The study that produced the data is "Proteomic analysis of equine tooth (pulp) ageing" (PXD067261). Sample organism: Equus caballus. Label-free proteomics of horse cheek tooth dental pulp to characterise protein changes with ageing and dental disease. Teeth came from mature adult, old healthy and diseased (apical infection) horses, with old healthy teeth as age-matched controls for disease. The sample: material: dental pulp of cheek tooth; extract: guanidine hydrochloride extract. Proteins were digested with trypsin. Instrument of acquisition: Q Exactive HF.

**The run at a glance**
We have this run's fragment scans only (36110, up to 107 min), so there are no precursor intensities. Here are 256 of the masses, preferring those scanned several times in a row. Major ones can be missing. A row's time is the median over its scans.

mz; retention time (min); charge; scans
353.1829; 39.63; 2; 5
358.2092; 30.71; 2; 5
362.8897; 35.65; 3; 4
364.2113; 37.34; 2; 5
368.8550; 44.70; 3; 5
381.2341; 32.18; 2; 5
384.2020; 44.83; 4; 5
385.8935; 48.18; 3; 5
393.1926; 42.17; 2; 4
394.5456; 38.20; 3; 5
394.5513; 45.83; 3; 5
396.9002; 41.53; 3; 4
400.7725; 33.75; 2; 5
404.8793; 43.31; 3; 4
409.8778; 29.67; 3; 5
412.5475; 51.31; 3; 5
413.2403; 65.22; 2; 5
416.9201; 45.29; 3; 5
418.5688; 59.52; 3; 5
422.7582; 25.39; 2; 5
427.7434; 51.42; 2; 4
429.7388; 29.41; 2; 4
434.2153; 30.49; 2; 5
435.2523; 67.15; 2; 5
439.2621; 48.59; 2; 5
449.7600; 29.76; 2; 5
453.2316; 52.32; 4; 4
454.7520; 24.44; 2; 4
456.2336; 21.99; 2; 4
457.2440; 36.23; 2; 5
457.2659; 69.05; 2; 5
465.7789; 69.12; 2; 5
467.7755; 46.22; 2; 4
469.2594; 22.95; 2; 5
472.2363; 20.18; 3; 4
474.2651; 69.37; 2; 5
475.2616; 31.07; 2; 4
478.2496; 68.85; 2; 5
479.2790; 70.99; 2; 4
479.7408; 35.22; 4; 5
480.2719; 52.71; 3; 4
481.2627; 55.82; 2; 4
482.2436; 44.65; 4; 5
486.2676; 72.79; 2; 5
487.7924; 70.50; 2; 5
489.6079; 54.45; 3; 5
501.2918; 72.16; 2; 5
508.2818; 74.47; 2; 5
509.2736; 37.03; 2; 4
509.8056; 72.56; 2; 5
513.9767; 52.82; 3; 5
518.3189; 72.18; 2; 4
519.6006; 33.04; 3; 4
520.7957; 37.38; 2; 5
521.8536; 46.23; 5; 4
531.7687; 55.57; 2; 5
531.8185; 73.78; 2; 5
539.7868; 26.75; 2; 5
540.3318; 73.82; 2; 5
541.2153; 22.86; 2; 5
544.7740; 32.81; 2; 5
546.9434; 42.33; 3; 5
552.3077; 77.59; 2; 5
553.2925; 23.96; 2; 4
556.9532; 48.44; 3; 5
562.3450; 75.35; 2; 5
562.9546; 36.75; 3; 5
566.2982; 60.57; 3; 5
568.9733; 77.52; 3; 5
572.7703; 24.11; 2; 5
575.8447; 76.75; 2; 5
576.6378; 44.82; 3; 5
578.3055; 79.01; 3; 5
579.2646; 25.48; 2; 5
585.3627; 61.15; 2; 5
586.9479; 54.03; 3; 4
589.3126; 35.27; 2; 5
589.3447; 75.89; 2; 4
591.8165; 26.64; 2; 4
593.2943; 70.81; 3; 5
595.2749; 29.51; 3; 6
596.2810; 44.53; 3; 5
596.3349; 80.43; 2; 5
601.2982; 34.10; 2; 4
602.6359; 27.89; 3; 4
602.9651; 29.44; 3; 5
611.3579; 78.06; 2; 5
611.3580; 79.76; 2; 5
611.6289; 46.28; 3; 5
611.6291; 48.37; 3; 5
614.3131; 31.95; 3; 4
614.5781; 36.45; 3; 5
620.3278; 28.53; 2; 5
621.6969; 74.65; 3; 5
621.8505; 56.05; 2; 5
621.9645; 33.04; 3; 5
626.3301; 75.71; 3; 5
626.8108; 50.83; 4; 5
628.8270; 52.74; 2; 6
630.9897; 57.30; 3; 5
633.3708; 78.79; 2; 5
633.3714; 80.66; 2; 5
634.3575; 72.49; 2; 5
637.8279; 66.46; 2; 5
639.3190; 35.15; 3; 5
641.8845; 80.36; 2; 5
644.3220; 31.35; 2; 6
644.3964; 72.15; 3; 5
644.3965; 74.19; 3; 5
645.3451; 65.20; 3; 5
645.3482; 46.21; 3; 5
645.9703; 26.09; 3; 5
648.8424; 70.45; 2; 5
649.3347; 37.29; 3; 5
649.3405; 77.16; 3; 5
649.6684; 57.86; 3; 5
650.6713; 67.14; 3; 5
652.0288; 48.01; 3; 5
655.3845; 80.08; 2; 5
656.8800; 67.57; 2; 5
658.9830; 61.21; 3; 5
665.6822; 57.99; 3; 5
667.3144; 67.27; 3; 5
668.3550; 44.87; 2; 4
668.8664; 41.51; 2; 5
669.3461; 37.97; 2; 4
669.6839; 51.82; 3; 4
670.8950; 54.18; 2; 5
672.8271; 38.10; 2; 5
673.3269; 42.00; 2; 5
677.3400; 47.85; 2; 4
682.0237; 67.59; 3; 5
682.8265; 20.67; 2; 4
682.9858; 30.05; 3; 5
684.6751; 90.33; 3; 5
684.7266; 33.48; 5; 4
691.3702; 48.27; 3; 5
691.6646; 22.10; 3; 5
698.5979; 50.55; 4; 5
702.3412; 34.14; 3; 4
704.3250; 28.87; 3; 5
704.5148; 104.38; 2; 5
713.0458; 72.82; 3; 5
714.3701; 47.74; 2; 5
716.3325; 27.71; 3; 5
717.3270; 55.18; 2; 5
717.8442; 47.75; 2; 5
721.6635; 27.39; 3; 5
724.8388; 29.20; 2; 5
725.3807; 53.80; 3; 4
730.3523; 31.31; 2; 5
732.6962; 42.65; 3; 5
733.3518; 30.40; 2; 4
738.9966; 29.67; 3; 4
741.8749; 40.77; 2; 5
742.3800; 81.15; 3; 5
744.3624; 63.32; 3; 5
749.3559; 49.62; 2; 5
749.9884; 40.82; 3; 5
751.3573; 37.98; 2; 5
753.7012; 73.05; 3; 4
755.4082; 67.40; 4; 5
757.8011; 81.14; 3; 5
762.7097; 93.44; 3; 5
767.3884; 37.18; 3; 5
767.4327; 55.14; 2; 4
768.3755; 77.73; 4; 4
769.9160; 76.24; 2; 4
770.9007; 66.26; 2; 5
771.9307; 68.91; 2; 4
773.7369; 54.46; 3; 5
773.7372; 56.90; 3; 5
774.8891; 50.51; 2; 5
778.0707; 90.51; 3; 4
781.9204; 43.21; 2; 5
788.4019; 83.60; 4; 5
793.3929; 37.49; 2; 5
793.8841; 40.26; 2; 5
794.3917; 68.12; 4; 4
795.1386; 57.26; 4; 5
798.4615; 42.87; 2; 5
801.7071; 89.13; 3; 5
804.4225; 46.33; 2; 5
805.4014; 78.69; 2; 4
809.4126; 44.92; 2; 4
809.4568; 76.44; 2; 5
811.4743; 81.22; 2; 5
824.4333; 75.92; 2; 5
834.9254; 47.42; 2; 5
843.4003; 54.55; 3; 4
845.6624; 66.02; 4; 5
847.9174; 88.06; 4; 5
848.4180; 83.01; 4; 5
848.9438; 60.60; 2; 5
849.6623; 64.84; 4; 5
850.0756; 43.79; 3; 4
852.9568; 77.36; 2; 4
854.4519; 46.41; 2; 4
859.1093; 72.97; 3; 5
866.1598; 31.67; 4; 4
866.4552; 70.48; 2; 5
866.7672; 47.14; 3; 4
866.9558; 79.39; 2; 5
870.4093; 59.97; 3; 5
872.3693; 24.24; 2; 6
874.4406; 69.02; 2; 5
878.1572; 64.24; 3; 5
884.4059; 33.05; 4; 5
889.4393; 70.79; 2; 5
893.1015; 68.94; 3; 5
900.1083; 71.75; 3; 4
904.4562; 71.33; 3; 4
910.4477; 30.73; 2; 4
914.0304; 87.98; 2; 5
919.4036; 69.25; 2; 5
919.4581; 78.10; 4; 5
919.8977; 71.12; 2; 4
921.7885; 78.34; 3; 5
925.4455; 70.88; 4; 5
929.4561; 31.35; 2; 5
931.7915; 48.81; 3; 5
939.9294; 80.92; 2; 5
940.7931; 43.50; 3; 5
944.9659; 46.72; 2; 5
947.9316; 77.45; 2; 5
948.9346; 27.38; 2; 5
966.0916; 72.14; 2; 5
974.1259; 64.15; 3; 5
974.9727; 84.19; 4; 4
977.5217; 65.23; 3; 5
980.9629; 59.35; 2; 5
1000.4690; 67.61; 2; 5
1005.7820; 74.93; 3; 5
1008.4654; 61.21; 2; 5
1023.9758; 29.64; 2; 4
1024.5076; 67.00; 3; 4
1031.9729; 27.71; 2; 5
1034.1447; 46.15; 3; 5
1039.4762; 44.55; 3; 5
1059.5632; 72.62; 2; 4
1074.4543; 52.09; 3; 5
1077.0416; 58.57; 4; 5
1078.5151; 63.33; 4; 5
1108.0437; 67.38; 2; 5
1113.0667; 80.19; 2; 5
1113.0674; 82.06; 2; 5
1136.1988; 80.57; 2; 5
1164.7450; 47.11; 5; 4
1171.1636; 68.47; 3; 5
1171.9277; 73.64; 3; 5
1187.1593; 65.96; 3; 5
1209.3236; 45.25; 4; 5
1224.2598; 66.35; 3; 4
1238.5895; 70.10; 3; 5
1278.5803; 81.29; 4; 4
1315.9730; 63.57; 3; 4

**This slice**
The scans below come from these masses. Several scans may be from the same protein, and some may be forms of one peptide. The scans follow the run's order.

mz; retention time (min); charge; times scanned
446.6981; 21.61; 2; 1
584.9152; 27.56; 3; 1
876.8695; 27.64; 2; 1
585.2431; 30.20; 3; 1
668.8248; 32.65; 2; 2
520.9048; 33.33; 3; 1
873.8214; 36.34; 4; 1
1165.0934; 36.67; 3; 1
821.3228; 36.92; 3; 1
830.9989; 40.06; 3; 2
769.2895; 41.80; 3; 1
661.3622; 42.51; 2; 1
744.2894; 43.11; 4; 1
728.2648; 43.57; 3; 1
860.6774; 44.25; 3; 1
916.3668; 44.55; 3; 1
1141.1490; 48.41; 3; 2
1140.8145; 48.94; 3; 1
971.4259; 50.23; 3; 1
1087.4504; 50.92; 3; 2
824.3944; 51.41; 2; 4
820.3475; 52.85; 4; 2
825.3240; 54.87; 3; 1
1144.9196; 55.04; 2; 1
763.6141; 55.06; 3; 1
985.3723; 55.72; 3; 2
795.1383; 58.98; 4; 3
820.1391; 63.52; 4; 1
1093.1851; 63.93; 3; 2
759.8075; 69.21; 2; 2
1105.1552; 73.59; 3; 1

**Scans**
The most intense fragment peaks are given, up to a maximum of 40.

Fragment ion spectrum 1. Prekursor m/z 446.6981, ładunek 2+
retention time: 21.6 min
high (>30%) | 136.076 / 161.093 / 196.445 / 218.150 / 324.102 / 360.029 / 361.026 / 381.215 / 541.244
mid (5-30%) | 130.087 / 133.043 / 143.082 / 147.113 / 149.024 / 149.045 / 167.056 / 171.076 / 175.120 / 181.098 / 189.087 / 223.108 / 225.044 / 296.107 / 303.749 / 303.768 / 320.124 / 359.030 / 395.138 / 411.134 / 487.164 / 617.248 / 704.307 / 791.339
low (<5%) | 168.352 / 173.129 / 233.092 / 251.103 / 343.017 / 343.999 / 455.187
Proposed peptide: TSYC(cam)YAK (confidence 99%)
Assignments: 136.08 [immonium Y]; 161.09 [a2]; 324.10 [internal-YC(cam)]; 541.24 [y4]; 218.15 [y2]; 381.22 [y3]; 704.31 [y5]; 296.11 [internal-YC(cam)-CO]; 147.11 [y1]; 223.11 [internal-SY-CO]; 133.04 [immonium C(cam)]; 791.34 [y6]; 189.09 [b2]; 130.09 [y1-NH3]; 395.14 [internal-C(cam)YA]; 487.16 [internal-YC(cam)Y]; 411.13 [internal-SYC(cam)]; 171.08 [b2-H2O]; 233.09 [internal-SY-H2O]; 251.10 [internal-SY]

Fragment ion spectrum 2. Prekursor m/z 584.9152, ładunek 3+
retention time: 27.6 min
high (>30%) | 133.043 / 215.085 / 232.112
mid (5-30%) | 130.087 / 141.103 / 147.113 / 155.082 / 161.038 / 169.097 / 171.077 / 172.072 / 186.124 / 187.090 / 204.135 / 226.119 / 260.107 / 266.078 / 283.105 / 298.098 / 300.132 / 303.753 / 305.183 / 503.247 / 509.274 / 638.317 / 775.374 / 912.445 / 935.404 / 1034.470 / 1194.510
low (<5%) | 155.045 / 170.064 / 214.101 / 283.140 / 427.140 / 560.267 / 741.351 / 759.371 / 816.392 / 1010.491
Proposed peptide: C(cam)VNGQC(cam)VC(cam)HEGFTGK (confidence 99%)
Assignments: 232.11 [a2]; 133.04 [a1]; 204.14 [y2]; 260.11 [b2]; 935.40 [y8]; 305.18 [y3]; 172.07 [internal-NG]; 130.09 [y1-NH3]; 509.27 [y5]; 147.11 [y1]; 775.37 [y7]; 638.32 [y6]; 1194.51 [y10]; 300.13 [internal-NGQ]; 1034.47 [y9]; 298.10 [internal-C(cam)H]; 186.12 [y2-H2O]; 427.14 [internal-C(cam)HE]

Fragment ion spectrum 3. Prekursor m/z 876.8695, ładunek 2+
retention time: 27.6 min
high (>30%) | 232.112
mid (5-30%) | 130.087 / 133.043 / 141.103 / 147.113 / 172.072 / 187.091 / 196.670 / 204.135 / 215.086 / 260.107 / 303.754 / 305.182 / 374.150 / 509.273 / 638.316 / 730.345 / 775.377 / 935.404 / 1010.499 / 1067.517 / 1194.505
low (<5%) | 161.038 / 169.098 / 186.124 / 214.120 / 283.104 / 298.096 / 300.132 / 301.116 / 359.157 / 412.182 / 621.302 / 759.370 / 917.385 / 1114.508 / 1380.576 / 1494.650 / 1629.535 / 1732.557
The same neutral mass as scan 2, at another charge and at about the same time. The peaks in common include that scan's y1, y2, y3, y5, y6, y7, y8 and y10.
Proposed peptide: C(cam)VNGQC(cam)VC(cam)HEGFTGK (confidence 99%)
Assignments: 232.11 [a2]; 260.11 [b2]; 305.18 [y3]; 204.14 [y2]; 935.40 [y8]; 133.04 [a1]; 638.32 [y6]; 1194.51 [y10]; 147.11 [y1]; 172.07 [internal-NG]; 509.27 [y5]; 374.15 [b3]; 130.09 [y1-NH3]; 775.38 [y7]; 298.10 [internal-C(cam)H]; 186.12 [y2-H2O]; 214.12 [internal-VN]; 300.13 [internal-NGQ]

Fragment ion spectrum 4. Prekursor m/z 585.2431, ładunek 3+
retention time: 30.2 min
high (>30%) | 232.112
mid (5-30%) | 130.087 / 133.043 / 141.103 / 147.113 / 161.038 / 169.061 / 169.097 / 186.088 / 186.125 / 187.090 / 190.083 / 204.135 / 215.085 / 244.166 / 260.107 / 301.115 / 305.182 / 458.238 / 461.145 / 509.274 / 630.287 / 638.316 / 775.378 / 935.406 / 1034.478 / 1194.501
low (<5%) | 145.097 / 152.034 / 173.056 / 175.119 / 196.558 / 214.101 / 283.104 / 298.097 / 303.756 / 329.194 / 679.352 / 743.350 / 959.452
Against scan 3, this peptide measures about 0.98 Da heavier. Shared peaks include scan 3's y1, y2, y3, y5, y6, y7, y8 and y10.
Proposed peptide: C(cam)VN(deam)GQC(cam)VC(cam)HEGFTGK (confidence 90%)
Assignments: 232.11 [a2]; 133.04 [a1]; 204.14 [y2]; 935.41 [y8]; 186.09 [internal-GQ]; 305.18 [y3]; 509.27 [y5]; 301.12 [internal-N(deam)GQ]; 775.38 [y7]; 147.11 [y1]; 260.11 [b2]; 638.32 [y6]; 186.13 [y2-H2O]; 1034.48 [y9]; 130.09 [y1-NH3]; 1194.50 [y10]; 461.15 [internal-N(deam)GQC(cam)]; 173.06 [internal-N(deam)G]; 298.10 [internal-C(cam)H]

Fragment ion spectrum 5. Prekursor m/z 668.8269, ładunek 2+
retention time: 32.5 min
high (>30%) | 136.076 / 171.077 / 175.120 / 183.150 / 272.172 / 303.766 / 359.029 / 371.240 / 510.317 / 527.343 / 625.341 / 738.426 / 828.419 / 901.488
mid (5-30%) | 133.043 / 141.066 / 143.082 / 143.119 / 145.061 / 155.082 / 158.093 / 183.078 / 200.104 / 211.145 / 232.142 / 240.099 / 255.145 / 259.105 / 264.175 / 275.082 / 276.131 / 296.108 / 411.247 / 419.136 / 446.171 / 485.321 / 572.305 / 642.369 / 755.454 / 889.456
Proposed peptide: SGNC(cam)YLDVRPR (confidence 99%)
Assignments: 527.34 [y4]; 175.12 [y1]; 272.17 [y2]; 510.32 [y4-NH3]; 901.49 [y7-NH3]; 136.08 [immonium Y]; 625.34 [y5-NH3]; 738.43 [y6-NH3]; 133.04 [immonium C(cam)]; 158.09 [y1-NH3]; 259.11 [b3]; 755.45 [y6]; 145.06 [b2]; 642.37 [y5]; 411.25 [y3-NH3]; 255.15 [y2-NH3]; 419.14 [b4]; 275.08 [internal-NC(cam)]

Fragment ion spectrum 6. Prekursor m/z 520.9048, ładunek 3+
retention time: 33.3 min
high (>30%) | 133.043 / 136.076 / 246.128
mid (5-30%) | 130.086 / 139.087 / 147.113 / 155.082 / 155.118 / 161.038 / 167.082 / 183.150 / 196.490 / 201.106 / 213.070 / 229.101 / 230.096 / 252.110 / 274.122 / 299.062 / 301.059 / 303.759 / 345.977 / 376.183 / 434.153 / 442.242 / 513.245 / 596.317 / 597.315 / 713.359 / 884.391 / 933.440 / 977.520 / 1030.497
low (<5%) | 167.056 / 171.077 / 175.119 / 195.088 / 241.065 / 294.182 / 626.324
Proposed peptide: C(cam)IC(cam)PPGYSLHNDK (confidence 99%)
Assignments: 246.13 [a2]; 133.04 [a1]; 136.08 [immonium Y]; 1030.50 [y9]; 274.12 [b2]; 513.25 [y4]; 376.18 [y3]; 130.09 [y1-NH3]; 147.11 [y1]; 434.15 [b3]; 933.44 [y8]; 713.36 [y6]; 252.11 [internal-HN]; 155.08 [internal-PG]; 626.32 [y5]

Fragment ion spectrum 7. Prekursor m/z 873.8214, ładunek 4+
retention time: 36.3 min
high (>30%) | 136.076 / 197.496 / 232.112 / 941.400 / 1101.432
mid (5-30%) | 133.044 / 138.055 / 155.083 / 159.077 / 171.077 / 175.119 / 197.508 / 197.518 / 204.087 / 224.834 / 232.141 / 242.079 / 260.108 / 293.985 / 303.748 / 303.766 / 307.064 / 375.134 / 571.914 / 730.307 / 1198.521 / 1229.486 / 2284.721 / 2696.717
Proposed peptide: C(cam)VDGQC(cam)EC(cam)DDGYTGADC(cam)GELQC(cam)PNGC(cam)SGHGR at M+1 (confidence 90%)
Assignments: 136.08 [immonium Y]; 941.40 [y9]; 232.11 [a2]; 1101.43 [y10]; 133.04 [a1]; 232.14 [y2]; 260.11 [b2]; 159.08 [internal-TG]; 375.13 [b3]; 730.31 [y7]; 175.12 [y1]; 1229.49 [y11]

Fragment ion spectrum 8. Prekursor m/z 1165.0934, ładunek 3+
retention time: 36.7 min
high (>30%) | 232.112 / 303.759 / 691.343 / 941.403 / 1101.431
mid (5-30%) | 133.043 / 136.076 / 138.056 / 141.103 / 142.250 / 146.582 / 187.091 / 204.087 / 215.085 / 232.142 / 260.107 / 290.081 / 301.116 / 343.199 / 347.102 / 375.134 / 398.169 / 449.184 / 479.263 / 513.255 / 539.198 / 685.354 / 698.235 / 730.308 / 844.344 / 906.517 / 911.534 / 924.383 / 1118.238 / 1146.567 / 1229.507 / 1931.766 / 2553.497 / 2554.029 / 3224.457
Proposed peptide: C(cam)VDGQC(cam)EC(cam)DDGYTGADC(cam)GELQC(cam)PNGC(cam)SGHGR at M+2 (confidence 90%)
Assignments: 232.11 [a2]; 941.40 [y9]; 1101.43 [y10]; 375.13 [b3]; 260.11 [b2]; 232.14 [y2]; 513.26 [y5]; 133.04 [a1]; 730.31 [y7]; 1229.51 [y11]; 924.38 [y9-NH3]; 844.34 [y8]; 290.08 [internal-C(cam)E]; 136.08 [immonium Y]; 1931.77 [y18]; 301.12 [internal-DGQ]; 347.10 [internal-ADC(cam)]

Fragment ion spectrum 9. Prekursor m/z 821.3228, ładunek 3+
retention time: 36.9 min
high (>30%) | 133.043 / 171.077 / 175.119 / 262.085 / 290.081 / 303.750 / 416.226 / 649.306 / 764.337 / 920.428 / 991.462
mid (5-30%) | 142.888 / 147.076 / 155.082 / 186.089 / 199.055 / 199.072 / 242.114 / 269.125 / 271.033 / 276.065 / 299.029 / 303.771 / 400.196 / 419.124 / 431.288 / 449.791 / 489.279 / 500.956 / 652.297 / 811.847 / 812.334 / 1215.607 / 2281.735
Proposed peptide: C(cam)EEGQC(cam)VC(cam)DEGFAGVDC(cam)GEKR (confidence 90%)
Assignments: 920.43 [y8]; 175.12 [y1]; 991.46 [y9]; 649.31 [y5]; 133.04 [a1]; 262.09 [a2]; 290.08 [b2]; 764.34 [y6]; 419.12 [b3]; 186.09 [internal-GQ]; 489.28 [y4]; 276.07 [internal-C(cam)D]

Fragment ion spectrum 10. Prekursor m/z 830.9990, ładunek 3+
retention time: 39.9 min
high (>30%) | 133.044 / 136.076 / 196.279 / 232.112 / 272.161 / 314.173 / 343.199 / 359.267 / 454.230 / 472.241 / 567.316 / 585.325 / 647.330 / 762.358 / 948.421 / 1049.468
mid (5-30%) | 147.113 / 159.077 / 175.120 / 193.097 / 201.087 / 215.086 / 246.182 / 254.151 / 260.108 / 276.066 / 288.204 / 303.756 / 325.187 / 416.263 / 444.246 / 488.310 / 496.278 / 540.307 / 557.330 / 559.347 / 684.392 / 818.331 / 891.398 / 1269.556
Proposed peptide: C(cam)VNGQC(cam)VC(cam)DEGYTGEDC(cam)AQLR (confidence 99%)
Assignments: 136.08 [immonium Y]; 948.42 [y8]; 1049.47 [y9]; 647.33 [y5]; 232.11 [a2]; 762.36 [y6]; 133.04 [a1]; 175.12 [y1]; 260.11 [b2]; 288.20 [y2]; 159.08 [internal-TG]; 276.07 [internal-C(cam)D]; 1269.56 [y11]; 416.26 [y3]; 818.33 [b7]; 891.40 [y7]

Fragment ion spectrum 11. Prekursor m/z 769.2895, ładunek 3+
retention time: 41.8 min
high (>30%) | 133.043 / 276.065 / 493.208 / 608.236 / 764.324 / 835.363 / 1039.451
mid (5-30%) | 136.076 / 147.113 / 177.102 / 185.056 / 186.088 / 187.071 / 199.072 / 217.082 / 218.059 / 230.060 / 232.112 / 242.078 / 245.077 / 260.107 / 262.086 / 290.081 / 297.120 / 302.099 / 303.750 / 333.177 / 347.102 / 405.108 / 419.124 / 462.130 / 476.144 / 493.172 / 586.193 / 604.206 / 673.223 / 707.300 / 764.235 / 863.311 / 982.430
Compared with scan 9, the neutral mass is about 156.10 Da lighter. Shared peaks include scan 9's b2 and b3. Shifted by that mass: scan 9's y4 to 333.18 (y3 here), y5 to 493.21 (y4 here), y6 to 608.24 (y5 here), y8 to 764.32 (y7 here), y9 to 835.36 (y8 here).
Proposed peptide: C(cam)EEGQC(cam)VC(cam)DEGFAGVDC(cam)GEK (confidence 99%)
Assignments: 764.32 [y7]; 835.36 [y8]; 493.21 [y4]; 608.24 [y5]; 276.07 [internal-C(cam)D]; 133.04 [a1]; 1039.45 [y10]; 290.08 [b2]; 419.12 [b3]; 333.18 [y3]; 604.21 [b5]; 462.13 [internal-C(cam)DEG]; 405.11 [internal-C(cam)DE]; 245.08 [internal-DE]; 982.43 [y9]; 764.24 [b6]; 302.10 [internal-DEG]; 863.31 [b7]; 232.11 [internal-C(cam)V-CO]; 262.09 [a2]; 260.11 [internal-C(cam)V]; 347.10 [internal-C(cam)GE]; 586.19 [b5-H2O]; 707.30 [y6]; 476.14 [b4]; 147.11 [y1]; 187.07 [internal-EG]; 186.09 [internal-GQ]; 217.08 [internal-DE-CO]; 218.06 [internal-C(cam)G]

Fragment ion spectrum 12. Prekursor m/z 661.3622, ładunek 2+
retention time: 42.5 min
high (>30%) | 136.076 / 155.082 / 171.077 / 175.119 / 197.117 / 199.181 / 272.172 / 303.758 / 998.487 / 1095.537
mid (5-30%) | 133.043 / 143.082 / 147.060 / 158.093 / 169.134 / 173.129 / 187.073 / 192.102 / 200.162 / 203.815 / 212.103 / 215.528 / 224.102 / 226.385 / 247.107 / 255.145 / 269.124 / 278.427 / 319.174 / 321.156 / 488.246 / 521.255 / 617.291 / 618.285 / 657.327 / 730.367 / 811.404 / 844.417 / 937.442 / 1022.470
Proposed peptide: LIPGPNLESEPR (confidence 99%)
Assignments: 175.12 [y1]; 1095.54 [y10]; 272.17 [y2]; 199.18 [a2]; 998.49 [y9]; 158.09 [y1-NH3]; 617.29 [y5]; 488.25 [y4]; 269.12 [internal-GPN]; 255.15 [y2-NH3]; 730.37 [y6]; 844.42 [y7]

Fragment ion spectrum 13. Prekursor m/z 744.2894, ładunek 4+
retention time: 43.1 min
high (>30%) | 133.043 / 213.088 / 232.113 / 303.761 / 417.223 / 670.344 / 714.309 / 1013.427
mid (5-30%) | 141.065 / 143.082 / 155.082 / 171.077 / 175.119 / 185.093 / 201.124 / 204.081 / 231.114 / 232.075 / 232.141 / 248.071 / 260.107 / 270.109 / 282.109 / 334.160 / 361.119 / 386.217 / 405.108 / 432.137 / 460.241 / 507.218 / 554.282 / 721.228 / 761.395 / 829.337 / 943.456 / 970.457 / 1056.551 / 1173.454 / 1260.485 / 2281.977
Proposed peptide: C(cam)VC(cam)EDGFTGPDC(cam)AELSC(cam)PSDC(cam)HGQGR at M+3 (confidence 90%)
Assignments: 1013.43 [y9]; 133.04 [a1]; 232.11 [a2]; 714.31 [y6]; 213.09 [internal-PD]; 417.22 [y4]; 175.12 [y1]; 270.11 [internal-GPD]; 185.09 [internal-PS]; 260.11 [b2]; 155.08 [internal-GP]; 232.14 [y2]; 1260.49 [y11]; 405.11 [internal-C(cam)ED]; 554.28 [y5]; 248.07 [internal-SC(cam)]; 507.22 [y9^2+]; 204.08 [internal-C(cam)A-CO]; 232.08 [internal-C(cam)A]; 1173.45 [y10]; 829.34 [y7]; 361.12 [internal-C(cam)AE]; 201.12 [internal-LS]; 721.23 [b6]

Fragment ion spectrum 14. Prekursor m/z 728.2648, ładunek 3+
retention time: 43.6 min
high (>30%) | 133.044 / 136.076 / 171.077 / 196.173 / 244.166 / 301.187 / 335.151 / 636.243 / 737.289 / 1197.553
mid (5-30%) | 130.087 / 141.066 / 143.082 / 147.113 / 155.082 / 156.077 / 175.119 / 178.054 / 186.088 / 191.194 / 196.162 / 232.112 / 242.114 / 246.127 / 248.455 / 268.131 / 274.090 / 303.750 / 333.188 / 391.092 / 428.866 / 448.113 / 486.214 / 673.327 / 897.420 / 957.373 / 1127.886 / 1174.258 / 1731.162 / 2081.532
Proposed peptide: C(cam)VNGMC(cam)IC(cam)DDGYTGEDC(cam)R at M+1 (confidence 60%); or C(cam)VN(deam)GMC(cam)IC(cam)DDGYTGEDC(cam)R (confidence 30%)
The 1 Da shift has two readings: isotope or deamidation.
Assignments for the first candidate: 335.15 [y2]; 136.08 [immonium Y]; 133.04 [a1]; 636.24 [y5]; 737.29 [y6]; 175.12 [y1]; 957.37 [y8]; 232.11 [a2]; 391.09 [internal-C(cam)DD]; 448.11 [internal-C(cam)DDG]

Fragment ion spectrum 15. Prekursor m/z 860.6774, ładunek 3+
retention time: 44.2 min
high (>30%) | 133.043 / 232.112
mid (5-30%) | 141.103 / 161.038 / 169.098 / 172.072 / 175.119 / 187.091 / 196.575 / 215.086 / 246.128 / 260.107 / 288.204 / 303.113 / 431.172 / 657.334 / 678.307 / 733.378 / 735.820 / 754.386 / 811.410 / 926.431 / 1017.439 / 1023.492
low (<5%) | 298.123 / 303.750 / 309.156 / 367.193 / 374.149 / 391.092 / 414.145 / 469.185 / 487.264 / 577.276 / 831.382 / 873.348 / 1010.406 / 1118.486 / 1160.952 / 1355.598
Proposed peptide: C(cam)VNGMC(cam)IC(cam)DDGYTGEDC(cam)RELR (confidence 90%)
Assignments: 232.11 [a2]; 133.04 [a1]; 288.20 [y2]; 175.12 [y1]; 260.11 [b2]; 733.38 [y5]; 678.31 [y11^2+]; 303.11 [internal-NGM]; 735.82 [y12^2+]; 172.07 [internal-NG]; 1017.44 [y8-NH3]; 431.17 [b4]; 374.15 [b3]; 1118.49 [y9-NH3]; 873.35 [y14^2+]; 391.09 [internal-C(cam)DD]; 1160.95 [y19^2+]; 367.19 [y5^2+]; 831.38 [y6-NH3]; 414.15 [b4-NH3]; 1355.60 [y11]

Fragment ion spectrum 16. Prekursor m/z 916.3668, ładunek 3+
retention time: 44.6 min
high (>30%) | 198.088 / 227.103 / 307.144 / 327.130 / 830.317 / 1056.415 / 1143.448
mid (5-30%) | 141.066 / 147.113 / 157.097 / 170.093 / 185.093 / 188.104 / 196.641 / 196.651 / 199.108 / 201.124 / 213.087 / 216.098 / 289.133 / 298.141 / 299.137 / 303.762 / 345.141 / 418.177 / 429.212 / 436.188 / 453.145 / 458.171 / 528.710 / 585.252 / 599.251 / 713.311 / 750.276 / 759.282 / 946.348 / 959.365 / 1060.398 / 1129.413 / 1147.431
Proposed peptide: GGTEPPSSSEMDDNSLSPEAC(cam)YEC(cam)K (confidence 99%)
Assignments: 1056.42 [y8]; 198.09 [b3-H2O]; 307.14 [y2]; 327.13 [b4-H2O]; 1143.45 [y9]; 830.32 [y6]; 227.10 [internal-EP]; 759.28 [y5]; 599.25 [y4]; 216.10 [b3]; 199.11 [internal-EP-CO]; 298.14 [internal-PEA]; 959.37 [y7]; 185.09 [internal-PS]; 345.14 [b4]; 436.19 [y3]; 585.25 [internal-PPSSSE]; 750.28 [internal-PEAC(cam)YE]; 188.10 [a3]; 453.15 [internal-C(cam)YE]; 418.18 [y3-H2O]; 289.13 [y2-H2O]; 713.31 [b8]; 458.17 [internal-PEAC(cam)]; 528.71 [y8^2+]; 157.10 [internal-PS-CO]; 147.11 [y1]; 201.12 [internal-SL]

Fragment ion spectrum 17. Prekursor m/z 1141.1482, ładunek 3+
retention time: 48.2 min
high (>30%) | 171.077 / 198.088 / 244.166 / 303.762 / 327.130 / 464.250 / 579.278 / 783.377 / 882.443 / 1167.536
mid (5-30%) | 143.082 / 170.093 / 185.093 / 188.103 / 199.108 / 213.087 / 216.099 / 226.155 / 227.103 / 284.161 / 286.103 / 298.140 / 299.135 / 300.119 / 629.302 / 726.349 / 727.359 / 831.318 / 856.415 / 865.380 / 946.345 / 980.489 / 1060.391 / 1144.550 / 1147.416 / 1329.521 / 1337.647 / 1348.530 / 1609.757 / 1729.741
Proposed peptide: GGTEPPSSSEMDDNSLSPEAC(cam)YEC(cam)KIN(deam)GYPK at M+1 (confidence 60%)
Assignments: 244.17 [y2]; 198.09 [b3-H2O]; 464.25 [y4]; 579.28 [y5]; 327.13 [b4-H2O]; 1729.74 [y14]; 226.16 [y2-H2O]; 298.14 [internal-PEA]; 216.10 [b3]; 865.38 [y14^2+]; 980.49 [y8]; 188.10 [a3]

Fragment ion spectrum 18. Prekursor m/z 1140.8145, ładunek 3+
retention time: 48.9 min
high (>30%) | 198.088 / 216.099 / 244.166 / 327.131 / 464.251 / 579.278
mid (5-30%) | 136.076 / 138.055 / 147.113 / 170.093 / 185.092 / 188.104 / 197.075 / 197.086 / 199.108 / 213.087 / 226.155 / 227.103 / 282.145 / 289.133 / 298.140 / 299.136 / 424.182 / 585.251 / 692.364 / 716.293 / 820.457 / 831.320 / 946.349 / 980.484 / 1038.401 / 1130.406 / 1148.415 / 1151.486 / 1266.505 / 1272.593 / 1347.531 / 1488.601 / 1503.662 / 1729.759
Compared with scan 16, the neutral mass is about 673.34 Da heavier. Recurring here: that scan's b3 and y1. Moved by the same mass: scan 16's y2 to 980.48 (y8 here), y4 to 1272.59 (y10 here), y6 to 1503.66 (y12 here), y8 to 1729.76 (y14 here).
Proposed peptide: GGTEPPSSSEMDDNSLSPEAC(cam)YEC(cam)KIN(deam)GYPK (confidence 90%)
Assignments: 244.17 [y2]; 579.28 [y5]; 198.09 [b3-H2O]; 464.25 [y4]; 327.13 [b4-H2O]; 216.10 [b3]; 227.10 [internal-EP]; 1729.76 [y14]; 226.16 [y2-H2O]; 298.14 [internal-PEA]; 199.11 [internal-EP-CO]; 1503.66 [y12]; 147.11 [y1]; 185.09 [internal-PS]; 585.25 [internal-PPSSSE]; 188.10 [a3]; 980.48 [y8]; 424.18 [b5-H2O]; 692.36 [y6]; 282.15 [internal-PPS]; 1272.59 [y10]; 820.46 [y7]; 136.08 [immonium Y]; 289.13 [internal-C(cam)K]

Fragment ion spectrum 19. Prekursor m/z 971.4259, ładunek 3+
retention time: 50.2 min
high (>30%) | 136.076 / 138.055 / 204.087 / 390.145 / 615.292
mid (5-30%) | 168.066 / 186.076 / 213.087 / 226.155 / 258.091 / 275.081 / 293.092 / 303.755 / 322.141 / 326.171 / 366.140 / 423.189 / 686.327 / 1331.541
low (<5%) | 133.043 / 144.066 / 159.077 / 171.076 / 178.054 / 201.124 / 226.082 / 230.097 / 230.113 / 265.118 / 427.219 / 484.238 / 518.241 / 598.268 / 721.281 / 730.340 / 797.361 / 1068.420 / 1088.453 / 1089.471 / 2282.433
Proposed peptide: TGYTPDITGTSC(cam)VDLNEC(cam)NQAPKPC(cam)N (confidence 90%)
Assignments: 390.15 [y3]; 615.29 [y5]; 136.08 [immonium Y]; 226.16 [internal-PK]; 258.09 [internal-PC(cam)]; 686.33 [y6]; 293.09 [y2]; 213.09 [internal-PD]; 322.14 [b3]; 326.17 [internal-PDI]; 275.08 [y2-H2O]; 423.19 [b4]; 1331.54 [y11]; 427.22 [internal-TPDI]; 133.04 [immonium C(cam)]; 598.27 [y5-NH3]; 730.34 [b7-H2O]; 159.08 [b2]; 1088.45 [y9]; 518.24 [y4]; 484.24 [internal-PDITG]; 797.36 [y7-NH3]; 265.12 [internal-YT]; 230.10 [internal-PC(cam)-CO]

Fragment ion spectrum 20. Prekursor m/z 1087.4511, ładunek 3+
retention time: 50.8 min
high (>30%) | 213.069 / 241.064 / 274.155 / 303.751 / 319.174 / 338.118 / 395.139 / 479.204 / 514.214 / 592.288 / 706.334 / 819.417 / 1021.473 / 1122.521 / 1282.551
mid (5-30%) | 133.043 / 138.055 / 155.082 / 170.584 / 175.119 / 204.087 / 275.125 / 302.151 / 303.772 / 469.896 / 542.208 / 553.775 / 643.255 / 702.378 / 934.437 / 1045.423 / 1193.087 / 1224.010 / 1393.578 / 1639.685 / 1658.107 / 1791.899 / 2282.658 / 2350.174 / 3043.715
Proposed peptide: C(pyrocam)PPGFTQHHTSC(cam)IDNNEC(cam)TSDINLC(cam)GSR (confidence 75%)
Assignments: 1282.55 [y11]; 1021.47 [y9]; 819.42 [y7]; 241.06 [b2]; 213.07 [a2]; 706.33 [y6]; 395.14 [b4]; 1122.52 [y10]; 479.20 [y4]; 592.29 [y5]; 319.17 [y3]; 514.21 [b9-H2O^2+]; 338.12 [b3]; 175.12 [y1]; 542.21 [b5]; 934.44 [y8]; 1045.42 [b9]; 1639.69 [y14]; 643.26 [b6]; 133.04 [immonium C(cam)]; 1393.58 [y12-H2O]; 155.08 [internal-PG]; 302.15 [internal-PGF]; 275.13 [internal-HH]

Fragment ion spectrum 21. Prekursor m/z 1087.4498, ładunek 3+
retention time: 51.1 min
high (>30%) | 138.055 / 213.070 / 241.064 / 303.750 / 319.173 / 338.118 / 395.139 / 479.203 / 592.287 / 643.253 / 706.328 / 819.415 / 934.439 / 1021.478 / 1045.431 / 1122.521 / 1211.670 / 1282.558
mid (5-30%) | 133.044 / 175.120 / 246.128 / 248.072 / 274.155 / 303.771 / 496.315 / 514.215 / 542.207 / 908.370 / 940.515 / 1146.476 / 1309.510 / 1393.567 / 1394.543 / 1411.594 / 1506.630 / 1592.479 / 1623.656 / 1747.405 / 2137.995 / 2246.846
Proposed peptide: C(pyrocam)PPGFTQHHTSC(cam)IDNNEC(cam)TSDINLC(cam)GSR (confidence 75%)
Assignments: 1122.52 [y10]; 819.42 [y7]; 213.07 [a2]; 706.33 [y6]; 395.14 [b4]; 1021.48 [y9]; 1282.56 [y11]; 241.06 [b2]; 479.20 [y4]; 934.44 [y8]; 338.12 [b3]; 319.17 [y3]; 592.29 [y5]; 1045.43 [b9]; 643.25 [b6]; 542.21 [b5]; 175.12 [y1]; 1146.48 [b10]; 514.22 [b9-H2O^2+]; 1411.59 [y12]; 133.04 [immonium C(cam)]; 248.07 [internal-SC(cam)]; 1506.63 [b13]; 908.37 [b8]

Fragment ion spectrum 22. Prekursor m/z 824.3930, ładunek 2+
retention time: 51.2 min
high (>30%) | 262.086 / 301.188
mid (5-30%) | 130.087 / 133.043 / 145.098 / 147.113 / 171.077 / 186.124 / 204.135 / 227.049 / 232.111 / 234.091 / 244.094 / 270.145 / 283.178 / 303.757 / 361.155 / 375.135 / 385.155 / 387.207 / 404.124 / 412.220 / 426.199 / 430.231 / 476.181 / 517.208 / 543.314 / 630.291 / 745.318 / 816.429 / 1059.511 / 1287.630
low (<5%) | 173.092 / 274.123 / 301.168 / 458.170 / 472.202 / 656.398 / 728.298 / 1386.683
Proposed peptide: TC(cam)VDINEC(cam)LLEPGK (confidence 99%)
Assignments: 301.19 [y3]; 262.09 [b2]; 412.22 [y4-H2O]; 204.14 [y2]; 476.18 [b4]; 234.09 [a2]; 147.11 [y1]; 375.14 [internal-C(cam)VD]; 430.23 [y4]; 404.12 [internal-NEC(cam)]; 1059.51 [y9]; 517.21 [internal-INEC(cam)]; 186.12 [y2-H2O]; 133.04 [immonium C(cam)]; 244.09 [internal-NE]; 361.16 [b3]; 1287.63 [y11]; 816.43 [y7]; 283.18 [y3-H2O]; 543.31 [y5]; 387.21 [internal-C(cam)LL]; 130.09 [y1-NH3]; 472.20 [internal-DINE]; 274.12 [internal-C(cam)L]; 458.17 [b4-H2O]; 656.40 [y6]

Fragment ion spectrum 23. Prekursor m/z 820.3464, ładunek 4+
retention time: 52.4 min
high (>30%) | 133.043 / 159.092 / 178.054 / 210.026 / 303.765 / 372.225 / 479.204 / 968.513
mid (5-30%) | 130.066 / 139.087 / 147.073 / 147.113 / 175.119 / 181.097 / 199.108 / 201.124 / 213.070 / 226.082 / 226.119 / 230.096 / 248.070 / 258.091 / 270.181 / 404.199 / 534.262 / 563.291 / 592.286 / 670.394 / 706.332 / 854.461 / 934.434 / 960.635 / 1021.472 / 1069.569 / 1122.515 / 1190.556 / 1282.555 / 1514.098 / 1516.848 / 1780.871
Proposed peptide: C(cam)PPGFTQHHTSC(cam)IDNNEC(cam)TSDINLC(cam)GSR at M+1 (confidence 85%)
Assignments: 133.04 [a1]; 479.20 [y4]; 706.33 [y6]; 592.29 [y5]; 230.10 [a2]; 1122.52 [y10]; 1282.56 [y11]; 1021.47 [y9]; 258.09 [b2]; 175.12 [y1]; 934.43 [y8]

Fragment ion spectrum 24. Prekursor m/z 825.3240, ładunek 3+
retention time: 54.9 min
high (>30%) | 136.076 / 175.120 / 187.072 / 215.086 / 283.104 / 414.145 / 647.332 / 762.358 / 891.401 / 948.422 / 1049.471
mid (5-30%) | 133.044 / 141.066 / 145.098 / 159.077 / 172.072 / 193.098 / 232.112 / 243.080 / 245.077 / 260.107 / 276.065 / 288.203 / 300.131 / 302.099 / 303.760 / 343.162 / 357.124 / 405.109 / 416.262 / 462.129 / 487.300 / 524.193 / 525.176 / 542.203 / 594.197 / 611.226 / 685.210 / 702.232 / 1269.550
Relative to scan 10, this peptide measures about 17.03 Da lighter. The peaks in common include that scan's y2, y3, y5, y6, y7, y8, y9 and y11. Moved by the same mass: that scan's b2 to 243.08.
Proposed peptide: C(pyrocam)VNGQC(cam)VC(cam)DEGYTGEDC(cam)AQLR (confidence 75%)
Assignments: 136.08 [immonium Y]; 948.42 [y8]; 1049.47 [y9]; 215.09 [a2]; 762.36 [y6]; 414.15 [b4]; 647.33 [y5]; 187.07 [internal-EG]; 175.12 [y1]; 891.40 [y7]; 357.12 [b3]; 243.08 [b2]; 525.18 [b5-NH3]; 159.08 [internal-TG]; 172.07 [internal-NG]; 542.20 [b5]; 702.23 [b6]; 232.11 [internal-C(cam)V-CO]; 487.30 [y4]; 416.26 [y3]; 133.04 [immonium C(cam)]; 276.07 [internal-C(cam)D]; 1269.55 [y11]; 288.20 [y2]; 302.10 [internal-DEG]; 405.11 [internal-C(cam)DE]; 245.08 [internal-DE]; 685.21 [b6-NH3]; 260.11 [internal-C(cam)V]; 300.13 [internal-NGQ]; 524.19 [b5-H2O]; 462.13 [internal-C(cam)DEG]; 141.07 [internal-TG-H2O]

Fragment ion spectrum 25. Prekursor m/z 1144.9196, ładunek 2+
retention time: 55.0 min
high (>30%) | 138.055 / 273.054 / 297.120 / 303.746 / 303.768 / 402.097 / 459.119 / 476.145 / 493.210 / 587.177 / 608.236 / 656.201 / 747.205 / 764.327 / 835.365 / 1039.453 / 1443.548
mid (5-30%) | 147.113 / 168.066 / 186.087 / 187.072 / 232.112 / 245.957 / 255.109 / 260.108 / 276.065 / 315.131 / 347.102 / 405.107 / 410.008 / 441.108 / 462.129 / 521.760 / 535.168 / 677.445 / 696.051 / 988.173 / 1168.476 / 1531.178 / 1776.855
Against scan 11, this peptide measures about 17.02 Da lighter. Shared peaks include scan 11's y1, y4, y5, y7, y8 and y10. Shifted by that mass: scan 11's b2 to 273.05, b3 to 402.10, b4 to 459.12, b5 to 587.18, b6 to 747.21.
Proposed peptide: C(pyrocam)EEGQC(cam)VC(cam)DEGFAGVDC(cam)GEK (confidence 75%)
Assignments: 493.21 [y4]; 608.24 [y5]; 764.33 [y7]; 1039.45 [y10]; 835.37 [y8]; 273.05 [b2]; 747.21 [b6]; 459.12 [b4]; 297.12 [internal-EGQ-H2O]; 402.10 [b3]; 587.18 [b5]; 1443.55 [y13]; 315.13 [internal-EGQ]; 186.09 [internal-GQ]; 276.07 [internal-C(cam)D]; 535.17 [internal-C(cam)VC(cam)D]; 347.10 [internal-C(cam)GE]; 232.11 [internal-C(cam)V-CO]; 147.11 [y1]; 405.11 [internal-C(cam)DE]; 462.13 [internal-C(cam)DEG]; 441.11 [b4-H2O]; 187.07 [internal-EG]; 260.11 [internal-C(cam)V]

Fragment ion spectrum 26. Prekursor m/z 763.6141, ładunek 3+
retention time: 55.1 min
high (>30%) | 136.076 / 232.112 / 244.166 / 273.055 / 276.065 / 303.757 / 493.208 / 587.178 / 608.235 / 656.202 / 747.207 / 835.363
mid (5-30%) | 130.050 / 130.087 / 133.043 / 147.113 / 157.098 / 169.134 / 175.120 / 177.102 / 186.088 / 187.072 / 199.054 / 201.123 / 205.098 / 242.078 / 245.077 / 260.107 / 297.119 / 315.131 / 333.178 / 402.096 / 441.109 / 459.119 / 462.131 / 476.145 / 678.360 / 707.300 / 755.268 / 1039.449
Compared with scan 11, the neutral mass is about 17.03 Da lighter. The peaks in common include that scan's y1, y3, y4, y5, y6, y8 and y10. Shifted by that mass: scan 11's b2 to 273.06, b3 to 402.10, b4 to 459.12, b5 to 587.18, b6 to 747.21.
Proposed peptide: C(pyrocam)EEGQC(cam)VC(cam)DEGFAGVDC(cam)GEK (confidence 75%)
Assignments: 835.36 [y8]; 493.21 [y4]; 608.24 [y5]; 273.06 [b2]; 276.07 [internal-C(cam)D]; 747.21 [b6]; 232.11 [internal-C(cam)V-CO]; 587.18 [b5]; 133.04 [immonium C(cam)]; 186.09 [internal-GQ]; 333.18 [y3]; 297.12 [internal-EGQ-H2O]; 402.10 [b3]; 707.30 [y6]; 187.07 [internal-EG]; 441.11 [b4-H2O]; 1039.45 [y10]; 147.11 [y1]; 177.10 [internal-GF-CO]; 260.11 [internal-C(cam)V]; 459.12 [b4]; 245.08 [internal-DE]; 315.13 [internal-EGQ]; 130.09 [y1-NH3]; 157.10 [internal-GV]; 462.13 [internal-C(cam)DEG]; 205.10 [internal-GF]

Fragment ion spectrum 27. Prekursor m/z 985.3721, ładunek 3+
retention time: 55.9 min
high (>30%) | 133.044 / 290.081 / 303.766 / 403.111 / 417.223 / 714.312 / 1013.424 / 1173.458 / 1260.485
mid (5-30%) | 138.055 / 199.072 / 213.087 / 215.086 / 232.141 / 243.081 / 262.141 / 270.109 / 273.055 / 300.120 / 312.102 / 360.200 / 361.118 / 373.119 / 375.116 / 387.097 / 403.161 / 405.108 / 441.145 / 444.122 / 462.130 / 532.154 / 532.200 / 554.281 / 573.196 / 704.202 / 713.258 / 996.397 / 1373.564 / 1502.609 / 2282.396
Proposed peptide: C(pyrocam)VC(cam)EDGFTGPDC(cam)AELSC(cam)PSDC(cam)HGQGR (confidence 75%)
Assignments: 133.04 [immonium C(cam)]; 1013.42 [y9]; 403.11 [b3]; 1260.49 [y11]; 714.31 [y6]; 1173.46 [y10]; 290.08 [internal-C(cam)E]; 417.22 [y4]; 405.11 [internal-C(cam)ED]; 462.13 [internal-C(cam)EDG]; 1373.56 [y12]; 532.15 [b4]; 215.09 [a2]; 1502.61 [y13]; 387.10 [internal-C(cam)ED-H2O]; 373.12 [internal-PDC(cam)]; 704.20 [b6]; 554.28 [y5]; 232.14 [y2]; 375.12 [a3]; 213.09 [internal-PD]; 360.20 [y3]; 243.08 [b2]; 270.11 [internal-GPD]; 361.12 [internal-C(cam)AE]; 996.40 [y9-NH3]; 573.20 [internal-PDC(cam)AE]; 300.12 [internal-PSD]

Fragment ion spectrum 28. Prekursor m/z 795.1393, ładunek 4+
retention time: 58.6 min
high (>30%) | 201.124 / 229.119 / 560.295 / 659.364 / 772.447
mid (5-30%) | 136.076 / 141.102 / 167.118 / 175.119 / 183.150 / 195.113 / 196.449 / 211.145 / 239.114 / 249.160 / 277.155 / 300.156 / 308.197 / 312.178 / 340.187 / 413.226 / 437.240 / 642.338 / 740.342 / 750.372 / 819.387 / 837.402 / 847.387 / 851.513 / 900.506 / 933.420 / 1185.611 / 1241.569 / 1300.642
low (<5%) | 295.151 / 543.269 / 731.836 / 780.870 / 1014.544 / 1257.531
Proposed peptide: DLAPPLEPSESFQEHTVDGNNQIVFTHR (confidence 90%)
Assignments: 659.36 [y5]; 201.12 [a2]; 560.30 [y4]; 229.12 [b2]; 772.45 [y6]; 437.24 [internal-PPLE]; 175.12 [y1]; 183.15 [internal-PL-CO]; 211.15 [internal-PL]; 413.23 [y3]; 340.19 [internal-PLE]; 312.18 [y2]; 1185.61 [y10]; 308.20 [internal-PPL]; 300.16 [b3]; 1300.64 [y11]; 239.11 [internal-HT]; 642.34 [y5-NH3]; 195.11 [internal-PP]; 167.12 [internal-PP-CO]; 900.51 [y7]; 295.15 [y2-NH3]; 1014.54 [y8]; 543.27 [y4-NH3]

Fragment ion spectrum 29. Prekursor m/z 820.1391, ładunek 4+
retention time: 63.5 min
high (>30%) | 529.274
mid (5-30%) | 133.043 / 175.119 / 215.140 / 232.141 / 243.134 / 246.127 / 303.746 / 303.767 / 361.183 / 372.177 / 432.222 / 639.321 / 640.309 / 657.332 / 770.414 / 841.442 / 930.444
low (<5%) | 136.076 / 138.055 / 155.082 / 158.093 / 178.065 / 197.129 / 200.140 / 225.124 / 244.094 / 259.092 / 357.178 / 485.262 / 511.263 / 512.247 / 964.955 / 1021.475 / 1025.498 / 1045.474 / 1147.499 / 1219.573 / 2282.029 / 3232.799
Proposed peptide: LEELENLVSSLREQC(cam)TTGAGC(cam)C(cam)LQPAEGR (confidence 90%)
Assignments: 529.27 [y5]; 243.13 [b2]; 657.33 [y6]; 232.14 [y2]; 133.04 [immonium C(cam)]; 215.14 [a2]; 372.18 [b3]; 930.44 [y8]; 770.41 [y7]; 640.31 [y6-NH3]; 175.12 [y1]; 432.22 [y4]; 639.32 [y6-H2O]; 361.18 [y3]; 158.09 [y1-NH3]; 512.25 [y5-NH3]; 259.09 [internal-EE]; 511.26 [y5-H2O]; 485.26 [b4]; 1147.50 [y10]; 244.09 [internal-EN]; 357.18 [internal-LEN]; 225.12 [b2-H2O]

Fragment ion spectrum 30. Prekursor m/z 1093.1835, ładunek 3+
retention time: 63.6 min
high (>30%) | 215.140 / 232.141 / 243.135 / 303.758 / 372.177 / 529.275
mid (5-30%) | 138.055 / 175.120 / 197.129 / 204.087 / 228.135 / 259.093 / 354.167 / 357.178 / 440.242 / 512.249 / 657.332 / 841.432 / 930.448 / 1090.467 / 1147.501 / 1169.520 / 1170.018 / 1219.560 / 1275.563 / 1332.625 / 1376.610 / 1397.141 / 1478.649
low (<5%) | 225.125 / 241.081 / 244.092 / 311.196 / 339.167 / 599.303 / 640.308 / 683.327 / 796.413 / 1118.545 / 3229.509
The same neutral mass as scan 29, in a different charge state and at about the same time. The peaks in common include scan 29's b2, b3, y1, y2, y5, y6, y8 and y10.
Proposed peptide: LEELENLVSSLREQC(cam)TTGAGC(cam)C(cam)LQPAEGR (confidence 99%)
Assignments: 529.28 [y5]; 243.14 [b2]; 215.14 [a2]; 232.14 [y2]; 372.18 [b3]; 1147.50 [y10]; 1275.56 [y12]; 354.17 [b3-H2O]; 175.12 [y1]; 930.45 [y8]; 657.33 [y6]; 1170.02 [y21^2+ isotope]; 259.09 [internal-EE]; 357.18 [internal-LEN]; 1169.52 [y21^2+]; 841.43 [b7]; 512.25 [y5-NH3]; 1332.63 [y24^2+]; 1397.14 [y25^2+]; 1376.61 [y13]; 228.14 [internal-NL]; 225.13 [b2-H2O]; 339.17 [internal-LEN-H2O]; 640.31 [y6-NH3]; 241.08 [internal-EE-H2O]; 244.09 [internal-EN]

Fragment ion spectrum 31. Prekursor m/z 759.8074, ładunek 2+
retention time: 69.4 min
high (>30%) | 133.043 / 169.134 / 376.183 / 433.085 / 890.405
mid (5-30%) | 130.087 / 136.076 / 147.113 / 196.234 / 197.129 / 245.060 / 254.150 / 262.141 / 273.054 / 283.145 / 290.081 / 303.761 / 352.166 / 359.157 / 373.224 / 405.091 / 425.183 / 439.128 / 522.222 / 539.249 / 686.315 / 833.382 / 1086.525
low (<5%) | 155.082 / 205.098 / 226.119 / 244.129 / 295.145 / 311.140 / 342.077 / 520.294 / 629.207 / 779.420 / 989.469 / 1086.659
Proposed peptide: C(pyrocam)EC(cam)PVGFFYNDK (confidence 75%)
Assignments: 169.13 [internal-PV-CO]; 133.04 [immonium C(cam)]; 433.09 [b3]; 890.41 [y7]; 376.18 [y3]; 686.32 [y5]; 539.25 [y4]; 273.05 [b2]; 290.08 [internal-EC(cam)]; 262.14 [y2]; 136.08 [immonium Y]; 147.11 [y1]; 254.15 [internal-PVG]; 352.17 [internal-GFF]; 1086.53 [y9]; 197.13 [internal-PV]; 283.15 [internal-FY-CO]; 359.16 [y3-NH3]; 130.09 [y1-NH3]; 833.38 [y6]; 245.06 [a2]; 522.22 [y4-NH3]; 425.18 [internal-FYN]; 405.09 [a3]; 629.21 [b5]; 989.47 [y8]; 244.13 [y2-H2O]; 311.14 [internal-FY]; 205.10 [internal-GF]; 295.15 [internal-FF]

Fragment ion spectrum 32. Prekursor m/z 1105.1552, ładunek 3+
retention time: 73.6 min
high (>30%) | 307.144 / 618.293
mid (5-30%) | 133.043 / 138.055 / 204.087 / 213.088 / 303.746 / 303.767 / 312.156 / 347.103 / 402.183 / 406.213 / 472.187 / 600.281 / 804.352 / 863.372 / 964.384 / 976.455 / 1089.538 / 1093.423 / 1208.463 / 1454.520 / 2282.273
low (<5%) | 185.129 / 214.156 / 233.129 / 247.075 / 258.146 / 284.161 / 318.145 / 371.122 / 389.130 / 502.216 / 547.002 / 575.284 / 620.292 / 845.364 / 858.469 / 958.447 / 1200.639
Proposed peptide: QIC(cam)PYGSGIIVAIDDSAVDMDEC(cam)GEPDVC(cam)K (confidence 90%)
Assignments: 618.29 [y5]; 307.14 [y2]; 406.21 [y3]; 976.46 [b9]; 1454.52 [y12]; 133.04 [immonium C(cam)]; 213.09 [internal-PD]; 1089.54 [b10]; 804.35 [y7]; 863.37 [b8]; 1093.42 [y9]; 312.16 [internal-PDV]; 347.10 [internal-EC(cam)G]; 964.38 [y8]; 1208.46 [y10]; 472.19 [internal-PDVC(cam)]; 402.18 [b3]; 600.28 [y5-H2O]; 958.45 [b9-H2O]; 845.36 [b8-H2O]; 318.15 [internal-PYG]; 575.28 [internal-PYGSGI]; 185.13 [internal-AI]; 214.16 [a2]; 389.13 [internal-DDSA]; 247.08 [internal-DM]; 258.15 [internal-SGI]

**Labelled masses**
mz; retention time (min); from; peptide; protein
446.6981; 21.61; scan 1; TSYC(cam)YAK; FBN1
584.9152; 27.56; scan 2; C(cam)VNGQC(cam)VC(cam)HEGFTGK; TNC
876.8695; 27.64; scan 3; C(cam)VNGQC(cam)VC(cam)HEGFTGK; TNC
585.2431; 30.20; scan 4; C(cam)VN(deam)GQC(cam)VC(cam)HEGFTGK; TNC
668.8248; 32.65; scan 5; SGNC(cam)YLDVRPR; FBN1
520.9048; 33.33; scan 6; C(cam)IC(cam)PPGYSLHNDK; FBN1
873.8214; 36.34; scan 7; C(cam)VDGQC(cam)EC(cam)DDGYTGADC(cam)GELQC(cam)PNGC(cam)SGHGR at M+1; TNC
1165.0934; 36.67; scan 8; C(cam)VDGQC(cam)EC(cam)DDGYTGADC(cam)GELQC(cam)PNGC(cam)SGHGR at M+2; TNC
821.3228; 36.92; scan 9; C(cam)EEGQC(cam)VC(cam)DEGFAGVDC(cam)GEKR; TNC
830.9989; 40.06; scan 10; C(cam)VNGQC(cam)VC(cam)DEGYTGEDC(cam)AQLR; TNC
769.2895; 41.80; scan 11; C(cam)EEGQC(cam)VC(cam)DEGFAGVDC(cam)GEK; TNC
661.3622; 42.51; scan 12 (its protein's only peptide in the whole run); LIPGPNLESEPR; GOLM2 (rests on one peptide)
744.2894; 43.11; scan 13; C(cam)VC(cam)EDGFTGPDC(cam)AELSC(cam)PSDC(cam)HGQGR at M+3; TNC
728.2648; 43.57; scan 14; C(cam)VNGMC(cam)IC(cam)DDGYTGEDC(cam)R at M+1 (uncertain); TNC
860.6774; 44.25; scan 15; C(cam)VNGMC(cam)IC(cam)DDGYTGEDC(cam)RELR; TNC
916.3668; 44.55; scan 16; GGTEPPSSSEMDDNSLSPEAC(cam)YEC(cam)K; FBN1
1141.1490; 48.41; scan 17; GGTEPPSSSEMDDNSLSPEAC(cam)YEC(cam)KIN(deam)GYPK at M+1 (uncertain); FBN1, if the peptide is right
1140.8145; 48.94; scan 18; GGTEPPSSSEMDDNSLSPEAC(cam)YEC(cam)KIN(deam)GYPK; FBN1
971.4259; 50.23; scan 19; TGYTPDITGTSC(cam)VDLNEC(cam)NQAPKPC(cam)N; FBN1
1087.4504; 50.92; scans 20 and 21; C(pyrocam)PPGFTQHHTSC(cam)IDNNEC(cam)TSDINLC(cam)GSR (uncertain); FBN1, if the peptide is right
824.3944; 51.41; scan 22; TC(cam)VDINEC(cam)LLEPGK; FBN1
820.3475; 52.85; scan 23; C(cam)PPGFTQHHTSC(cam)IDNNEC(cam)TSDINLC(cam)GSR at M+1; FBN1
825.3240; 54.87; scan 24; C(pyrocam)VNGQC(cam)VC(cam)DEGYTGEDC(cam)AQLR (uncertain); TNC, if the peptide is right
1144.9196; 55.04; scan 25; C(pyrocam)EEGQC(cam)VC(cam)DEGFAGVDC(cam)GEK (uncertain); TNC, if the peptide is right
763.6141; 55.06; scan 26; C(pyrocam)EEGQC(cam)VC(cam)DEGFAGVDC(cam)GEK (uncertain); TNC, if the peptide is right
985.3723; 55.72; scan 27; C(pyrocam)VC(cam)EDGFTGPDC(cam)AELSC(cam)PSDC(cam)HGQGR (uncertain); TNC, if the peptide is right
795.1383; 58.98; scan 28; DLAPPLEPSESFQEHTVDGNNQIVFTHR; TNC
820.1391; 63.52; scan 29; LEELENLVSSLREQC(cam)TTGAGC(cam)C(cam)LQPAEGR; TNC
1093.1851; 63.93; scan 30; LEELENLVSSLREQC(cam)TTGAGC(cam)C(cam)LQPAEGR; TNC
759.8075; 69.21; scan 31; C(pyrocam)EC(cam)PVGFFYNDK (uncertain); FBN1, if the peptide is right
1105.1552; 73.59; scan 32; QIC(cam)PYGSGIIVAIDDSAVDMDEC(cam)GEPDVC(cam)K; FBN1

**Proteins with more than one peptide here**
- Scans 1, 5, 6, 16, 18, 19, 22, 23 and 32: 9 peptides of Fibrillin-1 (FBN1, F7CKI7). These scans cover residues 1534-1544, 1973-1986, 2001-2013, 2061-2067, 2112-2141, 2434-2459, 2514-2541 and 2698-2728 of its 2874 residues. Scans 17, 20, 21 and 31 may belong here too.
- Scans 2, 3, 4, 7, 8, 9, 10, 11, 13, 14, 15, 28, 29 and 30: 10 peptides of Tenascin (TNC, A0A3Q2HD92). These scans cover residues 76-103, 126-154, 356-376, 387-438, 480-500 and 516-556 of its 2384 residues. Scans 24, 25, 26 and 27 may belong here too.